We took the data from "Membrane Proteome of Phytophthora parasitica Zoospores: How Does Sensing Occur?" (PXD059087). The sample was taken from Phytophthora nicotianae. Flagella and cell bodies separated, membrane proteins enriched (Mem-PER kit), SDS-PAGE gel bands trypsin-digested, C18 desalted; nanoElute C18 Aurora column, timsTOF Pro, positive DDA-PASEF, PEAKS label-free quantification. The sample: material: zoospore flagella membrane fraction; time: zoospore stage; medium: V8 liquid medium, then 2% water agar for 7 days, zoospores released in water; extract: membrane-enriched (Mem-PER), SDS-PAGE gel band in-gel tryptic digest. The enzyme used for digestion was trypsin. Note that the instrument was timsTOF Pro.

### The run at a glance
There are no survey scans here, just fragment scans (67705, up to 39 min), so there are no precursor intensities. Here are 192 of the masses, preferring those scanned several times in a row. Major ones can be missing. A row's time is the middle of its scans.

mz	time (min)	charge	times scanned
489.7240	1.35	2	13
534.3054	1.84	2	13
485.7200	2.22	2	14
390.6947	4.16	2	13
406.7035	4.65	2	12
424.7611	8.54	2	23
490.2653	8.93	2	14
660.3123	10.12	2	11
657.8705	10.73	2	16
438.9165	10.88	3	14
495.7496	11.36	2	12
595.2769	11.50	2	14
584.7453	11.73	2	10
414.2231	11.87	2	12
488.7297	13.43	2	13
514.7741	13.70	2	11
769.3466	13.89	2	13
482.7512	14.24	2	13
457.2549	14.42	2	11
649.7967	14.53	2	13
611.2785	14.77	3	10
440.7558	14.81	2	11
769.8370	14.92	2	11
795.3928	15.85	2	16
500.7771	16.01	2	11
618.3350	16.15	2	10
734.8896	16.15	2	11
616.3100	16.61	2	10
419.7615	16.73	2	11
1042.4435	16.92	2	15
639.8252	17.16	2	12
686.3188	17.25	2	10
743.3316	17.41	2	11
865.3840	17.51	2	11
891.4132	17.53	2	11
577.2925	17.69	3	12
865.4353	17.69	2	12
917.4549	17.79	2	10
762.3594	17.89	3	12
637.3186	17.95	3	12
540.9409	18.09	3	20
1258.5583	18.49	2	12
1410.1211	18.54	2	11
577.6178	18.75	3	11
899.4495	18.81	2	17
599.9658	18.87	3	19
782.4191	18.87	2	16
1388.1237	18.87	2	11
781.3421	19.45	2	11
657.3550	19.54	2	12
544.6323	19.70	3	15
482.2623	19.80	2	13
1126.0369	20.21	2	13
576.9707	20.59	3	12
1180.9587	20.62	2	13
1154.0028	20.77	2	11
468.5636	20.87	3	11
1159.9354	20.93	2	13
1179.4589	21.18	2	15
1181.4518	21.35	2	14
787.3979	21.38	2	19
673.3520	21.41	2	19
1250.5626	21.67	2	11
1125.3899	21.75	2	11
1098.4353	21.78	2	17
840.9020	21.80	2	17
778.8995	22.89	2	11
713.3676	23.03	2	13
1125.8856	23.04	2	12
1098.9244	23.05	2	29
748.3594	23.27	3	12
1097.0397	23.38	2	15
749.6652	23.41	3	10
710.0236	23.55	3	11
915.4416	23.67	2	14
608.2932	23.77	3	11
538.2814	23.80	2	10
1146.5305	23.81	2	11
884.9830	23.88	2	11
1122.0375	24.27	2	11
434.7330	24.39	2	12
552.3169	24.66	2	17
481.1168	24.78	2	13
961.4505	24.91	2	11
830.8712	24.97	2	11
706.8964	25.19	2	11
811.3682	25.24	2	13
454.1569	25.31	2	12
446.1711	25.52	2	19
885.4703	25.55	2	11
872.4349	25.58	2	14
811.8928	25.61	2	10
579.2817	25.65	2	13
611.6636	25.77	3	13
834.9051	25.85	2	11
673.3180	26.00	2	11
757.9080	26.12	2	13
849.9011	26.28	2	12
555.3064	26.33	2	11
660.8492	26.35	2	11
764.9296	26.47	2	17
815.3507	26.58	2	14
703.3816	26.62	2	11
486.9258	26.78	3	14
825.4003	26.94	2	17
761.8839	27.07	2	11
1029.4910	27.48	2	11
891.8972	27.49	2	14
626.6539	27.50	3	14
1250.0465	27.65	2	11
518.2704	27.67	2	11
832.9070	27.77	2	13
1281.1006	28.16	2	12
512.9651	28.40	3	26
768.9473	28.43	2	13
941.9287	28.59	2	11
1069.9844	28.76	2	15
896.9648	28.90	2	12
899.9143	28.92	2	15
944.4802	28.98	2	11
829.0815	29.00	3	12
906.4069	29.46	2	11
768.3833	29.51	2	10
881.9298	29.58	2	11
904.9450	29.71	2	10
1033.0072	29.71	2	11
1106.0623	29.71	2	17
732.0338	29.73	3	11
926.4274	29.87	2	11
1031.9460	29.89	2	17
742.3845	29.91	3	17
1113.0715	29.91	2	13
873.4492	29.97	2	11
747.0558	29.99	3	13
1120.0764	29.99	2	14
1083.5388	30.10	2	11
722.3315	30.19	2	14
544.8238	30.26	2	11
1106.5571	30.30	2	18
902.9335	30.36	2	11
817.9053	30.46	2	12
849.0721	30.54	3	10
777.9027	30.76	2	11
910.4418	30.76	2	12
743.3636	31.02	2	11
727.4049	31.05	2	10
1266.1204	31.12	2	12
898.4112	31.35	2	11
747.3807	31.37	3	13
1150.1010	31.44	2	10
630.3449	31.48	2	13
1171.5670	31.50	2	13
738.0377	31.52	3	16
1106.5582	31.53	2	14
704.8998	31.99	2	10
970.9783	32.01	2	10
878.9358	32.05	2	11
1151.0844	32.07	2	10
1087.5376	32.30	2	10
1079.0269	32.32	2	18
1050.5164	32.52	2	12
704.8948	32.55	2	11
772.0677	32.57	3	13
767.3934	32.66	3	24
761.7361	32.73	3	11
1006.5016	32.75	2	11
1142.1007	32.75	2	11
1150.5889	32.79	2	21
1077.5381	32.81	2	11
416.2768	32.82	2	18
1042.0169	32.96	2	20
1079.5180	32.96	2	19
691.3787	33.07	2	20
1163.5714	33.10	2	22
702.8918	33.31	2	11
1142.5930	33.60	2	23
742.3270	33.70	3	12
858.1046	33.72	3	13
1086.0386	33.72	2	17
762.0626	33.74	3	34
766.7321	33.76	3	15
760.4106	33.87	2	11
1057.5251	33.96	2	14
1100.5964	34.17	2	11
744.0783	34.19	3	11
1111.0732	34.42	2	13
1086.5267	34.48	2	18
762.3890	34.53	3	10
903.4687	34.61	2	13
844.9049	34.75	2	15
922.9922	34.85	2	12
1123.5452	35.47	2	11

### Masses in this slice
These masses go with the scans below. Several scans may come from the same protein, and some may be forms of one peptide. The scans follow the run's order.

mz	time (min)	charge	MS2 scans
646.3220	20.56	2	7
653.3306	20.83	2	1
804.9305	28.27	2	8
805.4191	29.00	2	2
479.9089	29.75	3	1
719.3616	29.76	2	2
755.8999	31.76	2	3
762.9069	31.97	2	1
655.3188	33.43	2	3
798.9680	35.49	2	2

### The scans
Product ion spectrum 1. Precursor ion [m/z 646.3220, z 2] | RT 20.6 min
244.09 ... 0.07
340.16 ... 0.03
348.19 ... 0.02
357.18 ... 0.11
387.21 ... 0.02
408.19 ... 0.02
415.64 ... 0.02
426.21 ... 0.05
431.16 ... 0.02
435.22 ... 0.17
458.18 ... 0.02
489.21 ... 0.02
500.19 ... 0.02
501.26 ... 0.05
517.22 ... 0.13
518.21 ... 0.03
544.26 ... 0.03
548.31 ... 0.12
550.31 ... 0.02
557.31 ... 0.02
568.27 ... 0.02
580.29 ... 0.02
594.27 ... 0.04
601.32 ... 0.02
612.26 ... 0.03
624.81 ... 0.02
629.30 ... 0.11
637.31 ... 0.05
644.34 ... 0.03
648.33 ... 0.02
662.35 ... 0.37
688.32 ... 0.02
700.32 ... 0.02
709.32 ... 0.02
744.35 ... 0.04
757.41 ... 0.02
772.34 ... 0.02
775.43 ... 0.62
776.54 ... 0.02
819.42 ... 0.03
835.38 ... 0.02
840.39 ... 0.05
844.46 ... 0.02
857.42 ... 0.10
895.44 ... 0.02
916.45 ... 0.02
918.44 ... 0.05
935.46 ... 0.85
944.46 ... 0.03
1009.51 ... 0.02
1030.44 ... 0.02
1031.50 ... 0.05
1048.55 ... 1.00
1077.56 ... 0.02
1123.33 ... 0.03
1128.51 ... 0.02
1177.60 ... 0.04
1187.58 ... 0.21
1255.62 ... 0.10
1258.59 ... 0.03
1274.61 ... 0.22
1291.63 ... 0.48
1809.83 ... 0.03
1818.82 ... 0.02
Assigned peaks: y_9 1048.55, y_8 935.46, y_7 775.43, prec 1291.63, y_6 662.35, y_4 435.22, y_5 548.31, b_3 357.18, b_7 857.42, b_2 244.09, b_7-NH3 840.39, prec-H2O 2+ 637.31, y_8-NH3 918.44, b_9 1031.50, y_10 1177.60, y_6-H2O 644.34, b_8 944.46, y_10-H2O 2+ 580.29, a_8 916.45, internal LC(cam)I 387.21, y_3 348.19, b_10-NH3 1128.51
Possible peptides: {"NELC(cam)INISSNK": "99%"}

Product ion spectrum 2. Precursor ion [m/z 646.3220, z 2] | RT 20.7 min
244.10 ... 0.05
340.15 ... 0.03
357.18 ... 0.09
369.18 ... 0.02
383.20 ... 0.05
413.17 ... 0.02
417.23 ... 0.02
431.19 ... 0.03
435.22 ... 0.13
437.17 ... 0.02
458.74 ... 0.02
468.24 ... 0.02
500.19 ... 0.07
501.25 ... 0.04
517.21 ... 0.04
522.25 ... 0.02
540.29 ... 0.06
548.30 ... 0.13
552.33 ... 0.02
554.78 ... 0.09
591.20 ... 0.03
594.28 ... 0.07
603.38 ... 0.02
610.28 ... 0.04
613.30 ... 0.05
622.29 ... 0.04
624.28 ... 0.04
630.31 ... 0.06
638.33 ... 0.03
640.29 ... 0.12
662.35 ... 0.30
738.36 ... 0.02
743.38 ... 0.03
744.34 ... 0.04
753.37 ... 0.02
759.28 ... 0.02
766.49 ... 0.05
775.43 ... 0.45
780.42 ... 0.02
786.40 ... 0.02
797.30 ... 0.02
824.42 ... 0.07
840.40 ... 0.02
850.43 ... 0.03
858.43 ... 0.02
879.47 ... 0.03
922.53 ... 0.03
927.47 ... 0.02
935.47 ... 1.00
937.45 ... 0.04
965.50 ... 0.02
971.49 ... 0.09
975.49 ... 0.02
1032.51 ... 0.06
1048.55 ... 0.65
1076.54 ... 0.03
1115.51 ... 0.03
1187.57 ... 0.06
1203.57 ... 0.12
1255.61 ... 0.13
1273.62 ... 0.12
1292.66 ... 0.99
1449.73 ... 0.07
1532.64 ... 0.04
The same precursor as scan 1 and at about the same time. The peaks in common include that scan's b_3, y_4, y_5, y_6, y_7, y_8 and y_9.
Assigned peaks: y_8 935.47, y_9 1048.55, y_7 775.43, y_6 662.35, y_5 548.30, y_4 435.22, b_3 357.18, b_6 744.34, internal LC(cam)IN 501.25, b_4 517.21, b_3-NH3 340.15, b_7-NH3 840.40, y_8 2+ 468.24
Possible peptides: {"NELC(cam)INISSNK": "99%"}

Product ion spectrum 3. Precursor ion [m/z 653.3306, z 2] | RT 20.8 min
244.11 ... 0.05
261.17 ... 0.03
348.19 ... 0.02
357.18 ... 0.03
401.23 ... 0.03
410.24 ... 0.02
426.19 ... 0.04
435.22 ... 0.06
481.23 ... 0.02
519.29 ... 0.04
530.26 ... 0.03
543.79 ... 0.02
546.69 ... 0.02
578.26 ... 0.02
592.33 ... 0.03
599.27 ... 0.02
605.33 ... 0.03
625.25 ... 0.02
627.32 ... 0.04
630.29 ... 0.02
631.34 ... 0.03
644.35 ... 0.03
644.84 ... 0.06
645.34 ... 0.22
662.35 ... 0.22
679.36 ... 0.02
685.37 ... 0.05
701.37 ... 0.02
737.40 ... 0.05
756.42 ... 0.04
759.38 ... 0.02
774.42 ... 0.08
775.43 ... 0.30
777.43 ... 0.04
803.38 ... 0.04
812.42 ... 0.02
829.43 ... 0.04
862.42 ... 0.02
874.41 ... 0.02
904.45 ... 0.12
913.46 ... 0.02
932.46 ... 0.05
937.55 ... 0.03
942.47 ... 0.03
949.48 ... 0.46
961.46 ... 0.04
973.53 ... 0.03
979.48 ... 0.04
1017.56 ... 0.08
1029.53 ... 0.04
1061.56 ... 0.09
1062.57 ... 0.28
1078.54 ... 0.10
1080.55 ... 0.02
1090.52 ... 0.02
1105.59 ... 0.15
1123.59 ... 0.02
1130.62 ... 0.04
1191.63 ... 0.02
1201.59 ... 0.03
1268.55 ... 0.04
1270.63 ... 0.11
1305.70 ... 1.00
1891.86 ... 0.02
Against scan 1, the neutral mass is about 14.02 Da heavier. Recurring here: that scan's b_3, y_3, y_4, y_6 and y_7. Moved by the same mass: scan 1's y_8 to 949.48, y_9 to 1062.57.
Assigned peaks: y_8 949.48, y_7 775.43, y_9 1062.57, y_6 662.35, y_4 435.22, y_8-NH3 932.46, b_3 357.18, internal LC(pam)I 401.23, y_3 348.19
Possible peptides: {"NELC(pam)INISSNK": "90%"}

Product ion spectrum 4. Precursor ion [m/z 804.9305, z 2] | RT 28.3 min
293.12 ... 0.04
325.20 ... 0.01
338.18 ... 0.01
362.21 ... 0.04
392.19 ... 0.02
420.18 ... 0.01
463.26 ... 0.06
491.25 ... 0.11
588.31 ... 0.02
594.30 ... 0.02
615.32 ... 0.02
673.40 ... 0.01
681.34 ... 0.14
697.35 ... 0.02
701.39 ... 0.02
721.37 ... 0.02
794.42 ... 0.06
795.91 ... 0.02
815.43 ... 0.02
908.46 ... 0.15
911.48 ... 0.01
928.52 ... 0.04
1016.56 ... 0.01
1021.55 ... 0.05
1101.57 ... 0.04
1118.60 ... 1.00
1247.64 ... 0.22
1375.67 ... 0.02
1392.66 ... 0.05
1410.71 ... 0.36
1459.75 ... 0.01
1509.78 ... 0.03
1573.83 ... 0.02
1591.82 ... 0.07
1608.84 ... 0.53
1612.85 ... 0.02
Assigned peaks: y_9 1118.60, prec 1608.84, y_11 1410.71, y_10 1247.64, y_7 908.46, y_5 681.34, b_4 491.25, a_4 463.26, y_6 794.42, y_8 1021.55, b_3 362.21, internal YE 293.12, y_9-NH3 1101.57, b_8 928.52, y_12 1509.78, y_4 594.30, prec-H2O 2+ 795.91, y_11-NH3 2+ 697.35, b_6 701.39, b_5 588.31, b_7 815.43, y_10-H2O 2+ 615.32, b_8-NH3 911.48, a_6 673.40, y_2 338.18
Possible peptides: {"VVYEPINLSQQYR": "99%"}

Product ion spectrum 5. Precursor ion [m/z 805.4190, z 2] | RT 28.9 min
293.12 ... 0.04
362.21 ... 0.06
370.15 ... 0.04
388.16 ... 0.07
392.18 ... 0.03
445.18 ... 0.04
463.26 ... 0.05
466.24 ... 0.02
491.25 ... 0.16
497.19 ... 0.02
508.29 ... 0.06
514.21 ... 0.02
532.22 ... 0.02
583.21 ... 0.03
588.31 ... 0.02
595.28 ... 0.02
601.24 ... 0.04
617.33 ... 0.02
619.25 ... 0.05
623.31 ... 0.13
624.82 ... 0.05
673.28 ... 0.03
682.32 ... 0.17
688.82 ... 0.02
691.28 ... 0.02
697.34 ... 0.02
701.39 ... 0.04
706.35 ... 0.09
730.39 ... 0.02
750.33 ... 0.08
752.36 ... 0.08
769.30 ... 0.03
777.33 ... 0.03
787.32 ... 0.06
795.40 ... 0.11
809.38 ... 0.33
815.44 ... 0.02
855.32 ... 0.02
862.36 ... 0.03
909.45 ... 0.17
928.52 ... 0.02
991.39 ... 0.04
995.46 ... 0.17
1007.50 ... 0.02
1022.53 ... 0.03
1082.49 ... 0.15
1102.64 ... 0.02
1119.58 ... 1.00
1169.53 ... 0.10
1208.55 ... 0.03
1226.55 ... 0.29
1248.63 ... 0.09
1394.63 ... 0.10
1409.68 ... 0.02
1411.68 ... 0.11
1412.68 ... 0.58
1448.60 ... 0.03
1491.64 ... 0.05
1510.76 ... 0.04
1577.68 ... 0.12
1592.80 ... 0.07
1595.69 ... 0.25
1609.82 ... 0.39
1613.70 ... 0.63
Compared with scan 4, this peptide measures about 0.98 Da heavier. The peaks in common include scan 4's b_3, b_4, b_5, b_6, b_7 and b_8. Moved by the same mass: scan 4's y_4 to 595.28, y_5 to 682.32, y_6 to 795.40, y_7 to 909.45, y_8 to 1022.53.
Assigned peaks: y_9 1119.58, prec 1609.82, y_7 909.45, y_5 682.32, b_4 491.25, y_11 1411.68, y_6 795.40, y_11 2+ 706.35, y_10 1248.63, b_3 362.21, y_10 2+ 624.82, a_4 463.26, y_12 1510.76, b_6 701.39, y_8 1022.53, internal VYE 392.18, y_4 595.28, b_8 928.52, y_11-H2O 2+ 697.34, y_3 466.24, b_5 588.31, b_7 815.44
Possible peptides: {"VVYEPINLSQ(deam)QYR": "95%"}

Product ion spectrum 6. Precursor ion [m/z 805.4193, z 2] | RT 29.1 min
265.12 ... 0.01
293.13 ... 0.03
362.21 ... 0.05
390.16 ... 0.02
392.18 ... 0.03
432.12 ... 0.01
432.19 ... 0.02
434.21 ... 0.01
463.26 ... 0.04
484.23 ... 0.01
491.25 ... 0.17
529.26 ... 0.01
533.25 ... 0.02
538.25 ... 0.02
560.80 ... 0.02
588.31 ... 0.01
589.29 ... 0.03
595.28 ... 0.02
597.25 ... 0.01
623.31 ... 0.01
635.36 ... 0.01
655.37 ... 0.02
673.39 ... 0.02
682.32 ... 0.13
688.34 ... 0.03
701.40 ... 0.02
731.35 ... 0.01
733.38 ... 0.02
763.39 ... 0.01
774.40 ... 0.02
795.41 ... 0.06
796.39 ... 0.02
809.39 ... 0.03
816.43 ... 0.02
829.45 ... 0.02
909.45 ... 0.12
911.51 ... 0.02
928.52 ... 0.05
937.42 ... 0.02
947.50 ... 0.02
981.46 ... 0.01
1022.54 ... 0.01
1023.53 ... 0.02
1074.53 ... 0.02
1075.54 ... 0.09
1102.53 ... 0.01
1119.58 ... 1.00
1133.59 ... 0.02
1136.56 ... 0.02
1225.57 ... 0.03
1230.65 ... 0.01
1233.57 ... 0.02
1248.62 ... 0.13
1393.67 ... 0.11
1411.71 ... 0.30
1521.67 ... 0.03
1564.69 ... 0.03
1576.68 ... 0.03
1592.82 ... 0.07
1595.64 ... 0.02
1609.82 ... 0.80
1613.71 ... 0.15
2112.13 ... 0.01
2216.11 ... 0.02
The same precursor as scan 5 and at about the same time. A modification may sit on another residue here, which would move the fragments between the two sites. Recurring here: that scan's b_8, y_4, y_5, y_6, y_7, y_8, y_9 and y_10.
Assigned peaks: y_9 1119.58, y_11 1411.71, b_4 491.25, y_10 1248.62, y_5 682.32, y_7 909.45, y_11-H2O 1393.67, y_6 795.41, b_8 928.52, b_3 362.21, a_4 463.26, internal VYE 392.18, b_6 701.40, y_4 595.28, a_6 673.39, y_8 1022.54, b_5 588.31
Possible peptides: {"VVYEPINLSQQ(deam)YR": "50%", "VVYEPINLSQ(deam)QYR": "45%"}

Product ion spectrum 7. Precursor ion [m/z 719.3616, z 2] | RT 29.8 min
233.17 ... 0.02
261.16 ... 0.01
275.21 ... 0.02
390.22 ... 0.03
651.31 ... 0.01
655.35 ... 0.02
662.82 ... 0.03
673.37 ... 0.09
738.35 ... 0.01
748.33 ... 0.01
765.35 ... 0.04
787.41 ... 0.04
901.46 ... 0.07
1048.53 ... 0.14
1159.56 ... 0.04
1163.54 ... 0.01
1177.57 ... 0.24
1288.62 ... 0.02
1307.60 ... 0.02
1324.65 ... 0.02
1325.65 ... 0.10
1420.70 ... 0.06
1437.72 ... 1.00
Assigned peaks: prec 1437.72, y_9 1177.57, y_8 1048.53, y_5 673.37, y_7 901.46, y_6 787.41, y_9-H2O 1159.56, b_6 765.35, y_10 2+ 662.82, y_5-H2O 655.35, y_10-NH3 1307.60, y_10 1324.65, a_2 233.17, y_2 275.21, b_5 651.31, b_6-NH3 748.33, b_2 261.16
Possible peptides: {"LFEFNNPWDKK": "99%"}

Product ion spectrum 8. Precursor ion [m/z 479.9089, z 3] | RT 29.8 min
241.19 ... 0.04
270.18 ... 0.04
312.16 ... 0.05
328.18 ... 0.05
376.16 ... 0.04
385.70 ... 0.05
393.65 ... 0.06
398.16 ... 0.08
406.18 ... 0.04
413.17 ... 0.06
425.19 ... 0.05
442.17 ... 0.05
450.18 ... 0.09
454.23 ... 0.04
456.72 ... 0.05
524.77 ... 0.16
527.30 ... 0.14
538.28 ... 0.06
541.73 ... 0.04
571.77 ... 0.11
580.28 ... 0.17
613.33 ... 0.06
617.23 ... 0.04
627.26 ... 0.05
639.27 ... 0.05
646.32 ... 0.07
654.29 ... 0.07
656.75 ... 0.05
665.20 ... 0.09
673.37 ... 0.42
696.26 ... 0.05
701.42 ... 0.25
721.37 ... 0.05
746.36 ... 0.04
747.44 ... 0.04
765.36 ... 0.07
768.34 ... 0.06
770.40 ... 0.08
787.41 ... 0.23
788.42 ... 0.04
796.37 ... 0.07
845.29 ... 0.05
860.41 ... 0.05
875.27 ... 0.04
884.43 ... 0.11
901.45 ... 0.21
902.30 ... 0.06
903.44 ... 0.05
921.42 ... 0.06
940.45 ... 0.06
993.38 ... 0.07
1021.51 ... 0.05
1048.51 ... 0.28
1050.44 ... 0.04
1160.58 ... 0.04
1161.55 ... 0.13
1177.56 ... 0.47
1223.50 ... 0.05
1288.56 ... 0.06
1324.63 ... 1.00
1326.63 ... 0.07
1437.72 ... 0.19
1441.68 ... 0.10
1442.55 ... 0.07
The same neutral mass as scan 7, at another charge and at about the same time. The peaks in common include scan 7's b_6, y_5, y_6, y_7, y_9 and y_10.
Assigned peaks: y_10 1324.63, y_9 1177.56, y_5 673.37, y_6 787.41, y_7 901.45, prec 1437.72, y_9-H2O 2+ 580.28, y_8 2+ 524.77, y_7-NH3 884.43, b_6 765.36, y_5-H2O 2+ 328.18, y_6-NH3 2+ 385.70, internal FNN 376.16
Possible peptides: {"LFEFNNPWDKK": "99%"}

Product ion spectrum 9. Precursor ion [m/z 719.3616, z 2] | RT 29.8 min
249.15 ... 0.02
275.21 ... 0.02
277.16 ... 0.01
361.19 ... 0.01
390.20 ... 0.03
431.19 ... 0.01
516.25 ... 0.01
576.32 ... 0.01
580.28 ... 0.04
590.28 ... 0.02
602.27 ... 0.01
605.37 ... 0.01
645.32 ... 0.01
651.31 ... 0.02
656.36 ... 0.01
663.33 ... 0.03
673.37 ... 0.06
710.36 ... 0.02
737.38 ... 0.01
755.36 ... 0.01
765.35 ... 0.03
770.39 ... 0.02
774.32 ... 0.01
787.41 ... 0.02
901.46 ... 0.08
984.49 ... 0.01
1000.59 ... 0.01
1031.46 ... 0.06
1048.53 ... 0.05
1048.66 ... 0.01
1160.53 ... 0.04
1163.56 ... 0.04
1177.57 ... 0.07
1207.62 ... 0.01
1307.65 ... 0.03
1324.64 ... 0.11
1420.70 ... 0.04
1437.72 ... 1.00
Same precursor as scan 7 and at about the same time. Shared peaks include scan 7's b_6, y_2, y_5, y_6, y_7, y_8, y_9 and y_10.
Assigned peaks: prec 1437.72, y_10 1324.64, y_7 901.46, y_9 1177.57, b_8-NH3 1031.46, y_5 673.37, y_8 1048.53, y_9-NH3 1160.53, y_9-H2O 2+ 580.28, b_6 765.35, b_3 390.20, y_6-NH3 770.39, y_2 275.21, y_6 787.41, prec-H2O 2+ 710.36, b_5 651.31, y_8-NH3 2+ 516.25, y_4 576.32
Possible peptides: {"LFEFNNPWDKK": "99%"}

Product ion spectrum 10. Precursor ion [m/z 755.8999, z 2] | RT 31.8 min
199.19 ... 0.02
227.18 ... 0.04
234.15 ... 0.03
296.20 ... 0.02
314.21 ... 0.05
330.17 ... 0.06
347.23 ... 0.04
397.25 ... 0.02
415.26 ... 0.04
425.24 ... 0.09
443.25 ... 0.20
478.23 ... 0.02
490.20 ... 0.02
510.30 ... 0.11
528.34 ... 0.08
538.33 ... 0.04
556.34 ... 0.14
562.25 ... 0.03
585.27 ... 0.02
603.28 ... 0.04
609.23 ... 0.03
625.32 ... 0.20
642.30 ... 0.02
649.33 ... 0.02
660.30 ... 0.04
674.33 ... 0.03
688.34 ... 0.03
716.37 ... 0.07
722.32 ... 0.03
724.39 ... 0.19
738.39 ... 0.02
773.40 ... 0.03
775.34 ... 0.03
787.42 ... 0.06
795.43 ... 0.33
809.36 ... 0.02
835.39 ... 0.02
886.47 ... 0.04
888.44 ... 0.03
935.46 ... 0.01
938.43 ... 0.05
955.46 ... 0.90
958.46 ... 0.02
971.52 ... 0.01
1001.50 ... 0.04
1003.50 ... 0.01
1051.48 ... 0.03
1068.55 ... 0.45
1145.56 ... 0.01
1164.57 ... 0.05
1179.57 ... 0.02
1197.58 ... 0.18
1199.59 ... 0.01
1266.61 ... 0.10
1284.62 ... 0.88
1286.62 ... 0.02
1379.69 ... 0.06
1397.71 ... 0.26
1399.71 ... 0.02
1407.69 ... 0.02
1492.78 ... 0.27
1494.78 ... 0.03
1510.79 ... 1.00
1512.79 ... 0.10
Assigned peaks: prec 1510.79, y_8 955.46, y_11 1284.62, y_9 1068.55, y_7 795.43, y_12 1397.71, y_5 625.32, b_4 443.25, y_6 724.39, y_10 1197.58, b_5 556.34, y_4 510.30, y_11-H2O 1266.61, b_4-H2O 425.24, a_5 528.34, b_6 716.37, internal LSE 330.17, y_12-H2O 1379.69, y_8-NH3 938.43, b_3 314.21, b_10 1164.57, b_8 886.47, b_9 1001.50, a_4 415.26, b_2 227.18, b_5-H2O 538.33, y_3 347.23, y_2 234.15, y_8 2+ 478.23, internal SEIC(cam) 490.20, y_10-H2O 1179.57, b_3-H2O 296.20
Possible peptides: {"ILSEIC(cam)AVDYISK": "99%"}

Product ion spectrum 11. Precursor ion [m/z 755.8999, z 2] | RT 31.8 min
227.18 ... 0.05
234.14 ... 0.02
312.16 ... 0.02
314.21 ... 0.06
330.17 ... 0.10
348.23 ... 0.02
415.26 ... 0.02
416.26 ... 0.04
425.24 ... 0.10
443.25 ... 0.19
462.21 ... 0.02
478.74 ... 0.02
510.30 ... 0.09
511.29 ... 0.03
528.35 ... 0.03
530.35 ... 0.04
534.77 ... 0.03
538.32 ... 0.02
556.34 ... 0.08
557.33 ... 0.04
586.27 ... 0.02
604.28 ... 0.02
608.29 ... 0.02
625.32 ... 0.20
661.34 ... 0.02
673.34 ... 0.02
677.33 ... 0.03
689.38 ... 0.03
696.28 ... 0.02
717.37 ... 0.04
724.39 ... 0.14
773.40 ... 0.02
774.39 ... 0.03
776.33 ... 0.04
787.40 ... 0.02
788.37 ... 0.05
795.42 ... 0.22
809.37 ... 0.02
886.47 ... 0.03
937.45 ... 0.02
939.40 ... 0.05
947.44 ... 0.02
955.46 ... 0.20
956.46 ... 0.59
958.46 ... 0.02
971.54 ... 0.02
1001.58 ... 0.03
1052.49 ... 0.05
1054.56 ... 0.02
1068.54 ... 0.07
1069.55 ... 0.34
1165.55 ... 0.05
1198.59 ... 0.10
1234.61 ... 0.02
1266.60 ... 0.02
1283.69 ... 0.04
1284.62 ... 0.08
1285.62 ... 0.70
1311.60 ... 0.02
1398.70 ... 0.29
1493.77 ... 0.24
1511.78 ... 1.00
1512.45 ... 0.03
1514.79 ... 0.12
Same precursor as scan 10 and at about the same time. Shared peaks include scan 10's y_2, y_4, y_5, y_6, y_7, y_8, y_9 and y_11.
Assigned peaks: y_7 795.42, y_5 625.32, y_8 955.46, b_4 443.25, y_6 724.39, b_4-H2O 425.24, y_4 510.30, b_5 556.34, y_11 1284.62, y_9 1068.54, b_3 314.21, b_2 227.18, b_8 886.47, y_9 2+ 534.77, y_11-H2O 1266.60, y_8-H2O 937.45, a_4 415.26, y_2 234.14, b_7 787.40, y_5-NH3 608.29, b_5-H2O 538.32
Possible peptides: {"ILSEIC(cam)AVDYISK": "99%"}

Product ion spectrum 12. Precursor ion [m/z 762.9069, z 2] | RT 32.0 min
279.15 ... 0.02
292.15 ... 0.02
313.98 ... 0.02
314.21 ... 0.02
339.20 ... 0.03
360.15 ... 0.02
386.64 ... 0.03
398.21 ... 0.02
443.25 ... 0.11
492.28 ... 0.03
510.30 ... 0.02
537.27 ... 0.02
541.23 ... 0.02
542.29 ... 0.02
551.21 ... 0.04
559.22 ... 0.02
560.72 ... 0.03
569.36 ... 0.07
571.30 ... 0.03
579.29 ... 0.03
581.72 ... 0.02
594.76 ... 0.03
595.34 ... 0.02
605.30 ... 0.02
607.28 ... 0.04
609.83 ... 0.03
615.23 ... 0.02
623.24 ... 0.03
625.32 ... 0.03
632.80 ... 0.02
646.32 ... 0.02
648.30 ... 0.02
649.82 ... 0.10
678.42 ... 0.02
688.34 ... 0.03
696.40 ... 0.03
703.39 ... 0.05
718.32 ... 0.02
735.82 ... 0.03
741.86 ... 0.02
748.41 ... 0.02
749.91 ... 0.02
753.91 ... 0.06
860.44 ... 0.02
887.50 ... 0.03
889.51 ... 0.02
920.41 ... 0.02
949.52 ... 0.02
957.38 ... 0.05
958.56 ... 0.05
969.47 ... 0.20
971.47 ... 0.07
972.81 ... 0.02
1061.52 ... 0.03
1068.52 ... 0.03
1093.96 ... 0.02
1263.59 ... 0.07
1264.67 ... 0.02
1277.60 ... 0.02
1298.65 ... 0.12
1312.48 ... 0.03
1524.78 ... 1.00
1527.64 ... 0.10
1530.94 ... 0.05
Against scan 10, this peptide measures about 14.01 Da heavier. Recurring here: scan 10's b_3, b_4, y_4 and y_5. Moved by the same mass: that scan's y_8 to 969.47, y_11 to 1298.65.
Assigned peaks: y_8 969.47, y_11 1298.65, b_4 443.25, y_11 2+ 649.82, prec-H2O 2+ 753.91, y_5 625.32, y_4-H2O 492.28, b_3 314.21, y_4 510.30
Possible peptides: {"ILSEIC(pam)AVDYISK": "70%", "anything else": "30%"}

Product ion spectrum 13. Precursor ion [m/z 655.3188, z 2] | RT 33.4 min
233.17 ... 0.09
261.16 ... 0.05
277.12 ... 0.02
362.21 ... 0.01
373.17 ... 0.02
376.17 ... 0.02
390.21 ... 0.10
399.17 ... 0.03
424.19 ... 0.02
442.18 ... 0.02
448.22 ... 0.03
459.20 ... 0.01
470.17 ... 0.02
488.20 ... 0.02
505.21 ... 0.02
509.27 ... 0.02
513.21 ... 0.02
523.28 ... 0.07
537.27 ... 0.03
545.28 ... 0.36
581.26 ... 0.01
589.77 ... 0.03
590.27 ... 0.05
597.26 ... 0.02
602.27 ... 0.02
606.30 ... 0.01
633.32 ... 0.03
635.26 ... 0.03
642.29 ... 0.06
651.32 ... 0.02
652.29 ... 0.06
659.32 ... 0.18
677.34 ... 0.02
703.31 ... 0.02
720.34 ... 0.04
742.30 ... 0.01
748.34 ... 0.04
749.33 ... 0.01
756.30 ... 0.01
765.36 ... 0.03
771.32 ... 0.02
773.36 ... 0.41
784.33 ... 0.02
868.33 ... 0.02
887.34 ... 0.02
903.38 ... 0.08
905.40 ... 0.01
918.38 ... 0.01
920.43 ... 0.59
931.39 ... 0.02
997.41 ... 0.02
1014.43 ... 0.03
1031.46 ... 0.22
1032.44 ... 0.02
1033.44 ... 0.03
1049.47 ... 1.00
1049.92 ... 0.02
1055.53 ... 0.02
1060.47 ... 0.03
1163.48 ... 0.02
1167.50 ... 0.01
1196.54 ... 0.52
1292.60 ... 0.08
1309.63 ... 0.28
Relative to scan 8, the neutral mass is about 128.08 Da lighter. The peaks in common include that scan's b_6. Moved by the same mass: scan 8's y_5 to 545.28 (y_4 here), y_6 to 659.32 (y_5 here), y_7 to 773.36 (y_6 here), y_9 to 1049.47 (y_8 here), y_10 to 1196.54 (y_9 here).
Assigned peaks: y_8 1049.47, y_7 920.43, y_9 1196.54, y_6 773.36, y_4 545.28, prec 1309.63, b_8-NH3 1031.46, y_5 659.32, b_3 390.21, a_2 233.17, y_5-NH3 642.29, b_2 261.16, b_6-NH3 748.34, b_6 765.36, b_4 537.27, y_9-H2O 2+ 589.77, y_3 448.22, internal NPWD 513.21, b_5 651.32, internal FE 277.12, y_8-NH3 1032.44, internal FEF 424.19, internal EFNN 505.21, internal FNN 376.17, a_3 362.21
Possible peptides: {"LFEFNNPWDK": "99%"}

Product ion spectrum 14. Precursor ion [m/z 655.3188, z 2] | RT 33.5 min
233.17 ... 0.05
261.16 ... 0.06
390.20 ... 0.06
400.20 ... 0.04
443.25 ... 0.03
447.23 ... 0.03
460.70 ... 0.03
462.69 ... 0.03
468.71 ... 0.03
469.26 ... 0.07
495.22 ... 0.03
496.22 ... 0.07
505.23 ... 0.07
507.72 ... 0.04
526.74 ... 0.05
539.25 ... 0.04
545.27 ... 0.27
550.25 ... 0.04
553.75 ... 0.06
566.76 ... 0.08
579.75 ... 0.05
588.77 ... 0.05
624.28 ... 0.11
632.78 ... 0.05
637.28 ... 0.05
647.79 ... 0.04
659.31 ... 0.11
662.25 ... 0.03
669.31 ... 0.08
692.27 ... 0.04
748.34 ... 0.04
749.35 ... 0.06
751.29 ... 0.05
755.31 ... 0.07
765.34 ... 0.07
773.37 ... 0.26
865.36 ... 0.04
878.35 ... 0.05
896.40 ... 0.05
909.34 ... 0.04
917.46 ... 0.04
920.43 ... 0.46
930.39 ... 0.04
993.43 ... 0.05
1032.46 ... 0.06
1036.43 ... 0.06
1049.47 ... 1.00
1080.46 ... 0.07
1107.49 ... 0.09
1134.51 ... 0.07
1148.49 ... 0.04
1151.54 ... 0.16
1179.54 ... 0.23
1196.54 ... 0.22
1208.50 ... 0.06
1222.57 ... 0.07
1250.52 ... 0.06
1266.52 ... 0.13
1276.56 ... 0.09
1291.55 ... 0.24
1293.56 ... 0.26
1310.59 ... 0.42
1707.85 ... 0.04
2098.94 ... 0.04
Same precursor as scan 13 and at about the same time. Shared peaks include that scan's b_2, b_3, y_4, y_5, y_6, y_7, y_8 and y_9.
Assigned peaks: y_8 1049.47, y_7 920.43, y_4 545.27, y_6 773.37, y_9 1196.54, y_5 659.31, b_2 261.16, b_3 390.20, a_2 233.17, b_6-NH3 748.34
Possible peptides: {"LFEFNNPWDK": "99%"}

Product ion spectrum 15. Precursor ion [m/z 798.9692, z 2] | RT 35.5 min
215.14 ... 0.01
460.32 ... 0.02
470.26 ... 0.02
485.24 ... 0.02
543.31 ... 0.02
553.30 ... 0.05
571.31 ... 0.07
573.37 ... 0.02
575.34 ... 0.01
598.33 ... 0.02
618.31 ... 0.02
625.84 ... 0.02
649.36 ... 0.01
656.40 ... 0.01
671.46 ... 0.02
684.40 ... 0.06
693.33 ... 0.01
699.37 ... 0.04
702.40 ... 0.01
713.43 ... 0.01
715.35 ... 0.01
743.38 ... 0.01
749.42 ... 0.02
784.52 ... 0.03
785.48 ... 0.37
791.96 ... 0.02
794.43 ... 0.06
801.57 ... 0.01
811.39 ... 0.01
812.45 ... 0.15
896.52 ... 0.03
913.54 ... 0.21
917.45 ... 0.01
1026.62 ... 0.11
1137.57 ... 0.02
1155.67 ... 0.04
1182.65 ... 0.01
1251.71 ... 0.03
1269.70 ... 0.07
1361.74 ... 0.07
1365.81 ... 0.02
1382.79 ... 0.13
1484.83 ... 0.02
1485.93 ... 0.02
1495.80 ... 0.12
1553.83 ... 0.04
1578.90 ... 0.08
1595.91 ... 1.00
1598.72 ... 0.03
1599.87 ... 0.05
Assigned peaks: y_7 785.48, y_8 913.54, b_7 812.45, y_12 1382.79, y_9 1026.62, b_5 571.31, y_11 1269.70, b_6 684.40, b_5-H2O 553.30, y_10 1155.67, y_8-NH3 896.52, a_5 543.31, y_4 460.32, internal NELQ 485.24, internal INEL 470.26, a_6 656.40, y_5 575.34, b_2 215.14
Possible peptides: {"ITINELQPIDSIIK": "99%"}

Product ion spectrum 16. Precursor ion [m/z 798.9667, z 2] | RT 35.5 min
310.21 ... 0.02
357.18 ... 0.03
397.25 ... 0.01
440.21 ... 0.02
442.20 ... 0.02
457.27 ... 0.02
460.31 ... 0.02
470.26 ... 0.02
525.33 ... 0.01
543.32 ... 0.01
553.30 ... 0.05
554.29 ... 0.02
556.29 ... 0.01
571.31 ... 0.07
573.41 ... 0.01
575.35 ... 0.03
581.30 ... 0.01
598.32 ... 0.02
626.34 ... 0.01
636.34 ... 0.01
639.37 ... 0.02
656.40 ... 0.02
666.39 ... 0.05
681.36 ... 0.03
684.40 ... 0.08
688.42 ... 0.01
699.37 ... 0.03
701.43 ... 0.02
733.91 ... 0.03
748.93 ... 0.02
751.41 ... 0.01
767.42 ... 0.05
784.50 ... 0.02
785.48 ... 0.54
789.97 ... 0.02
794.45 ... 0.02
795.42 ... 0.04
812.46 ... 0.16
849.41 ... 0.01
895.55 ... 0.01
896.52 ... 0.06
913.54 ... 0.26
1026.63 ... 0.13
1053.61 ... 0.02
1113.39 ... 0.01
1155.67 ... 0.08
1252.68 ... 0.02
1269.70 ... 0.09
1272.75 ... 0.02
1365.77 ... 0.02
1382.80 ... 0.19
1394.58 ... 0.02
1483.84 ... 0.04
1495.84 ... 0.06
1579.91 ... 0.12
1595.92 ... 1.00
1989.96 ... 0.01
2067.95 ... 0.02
Same precursor as scan 15 and at about the same time. Shared peaks include scan 15's y_4, y_5, y_7, y_8, y_9, y_10, y_11 and y_12.
Assigned peaks: y_7 785.48, y_8 913.54, y_12 1382.80, b_7 812.46, y_9 1026.63, y_11 1269.70, b_6 684.40, y_10 1155.67, b_5 571.31, y_8-NH3 896.52, b_6-H2O 666.39, b_5-H2O 553.30, y_13 1483.84, b_7-NH3 795.42, y_5 575.35, y_13-NH3 2+ 733.91, internal PIDSII 639.37, prec-H2O 2+ 789.97, y_11-NH3 1252.68, b_5-NH3 554.29, b_3-H2O 310.21, b_7-H2O 794.45, y_4 460.31, a_6 656.40, y_8 2+ 457.27, internal INEL 470.26, y_12-NH3 1365.77, a_5 543.32, y_6 688.42
Possible peptides: {"ITINELQPIDSIIK": "99%"}

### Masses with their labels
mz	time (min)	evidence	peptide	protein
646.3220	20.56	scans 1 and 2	NELC(cam)INISSNK	nad9
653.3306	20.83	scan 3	NELC(pam)INISSNK	nad9
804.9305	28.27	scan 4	VVYEPINLSQQYR	nad9
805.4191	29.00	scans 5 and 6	VVYEPINLSQ(deam)QYR	nad9
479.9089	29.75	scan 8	LFEFNNPWDKK	nad9
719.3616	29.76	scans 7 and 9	LFEFNNPWDKK	nad9
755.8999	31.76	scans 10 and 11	ILSEIC(cam)AVDYISK	nad9
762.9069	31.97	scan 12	ILSEIC(pam)AVDYISK (uncertain)	nad9, if the peptide is right
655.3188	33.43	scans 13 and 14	LFEFNNPWDK	nad9
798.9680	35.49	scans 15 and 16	ITINELQPIDSIIK	nad9

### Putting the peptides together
- Scans 1, 2, 3, 4, 5, 6, 7, 8, 9, 10, 11, 13, 14, 15 and 16: 6 peptides of NADH dehydrogenase subunit 9 (nad9, A0A222AK38). These scans cover residues 25-35, 53-65, 88-101 and 162-185 of its 188 residues. Scan 12 may belong here too.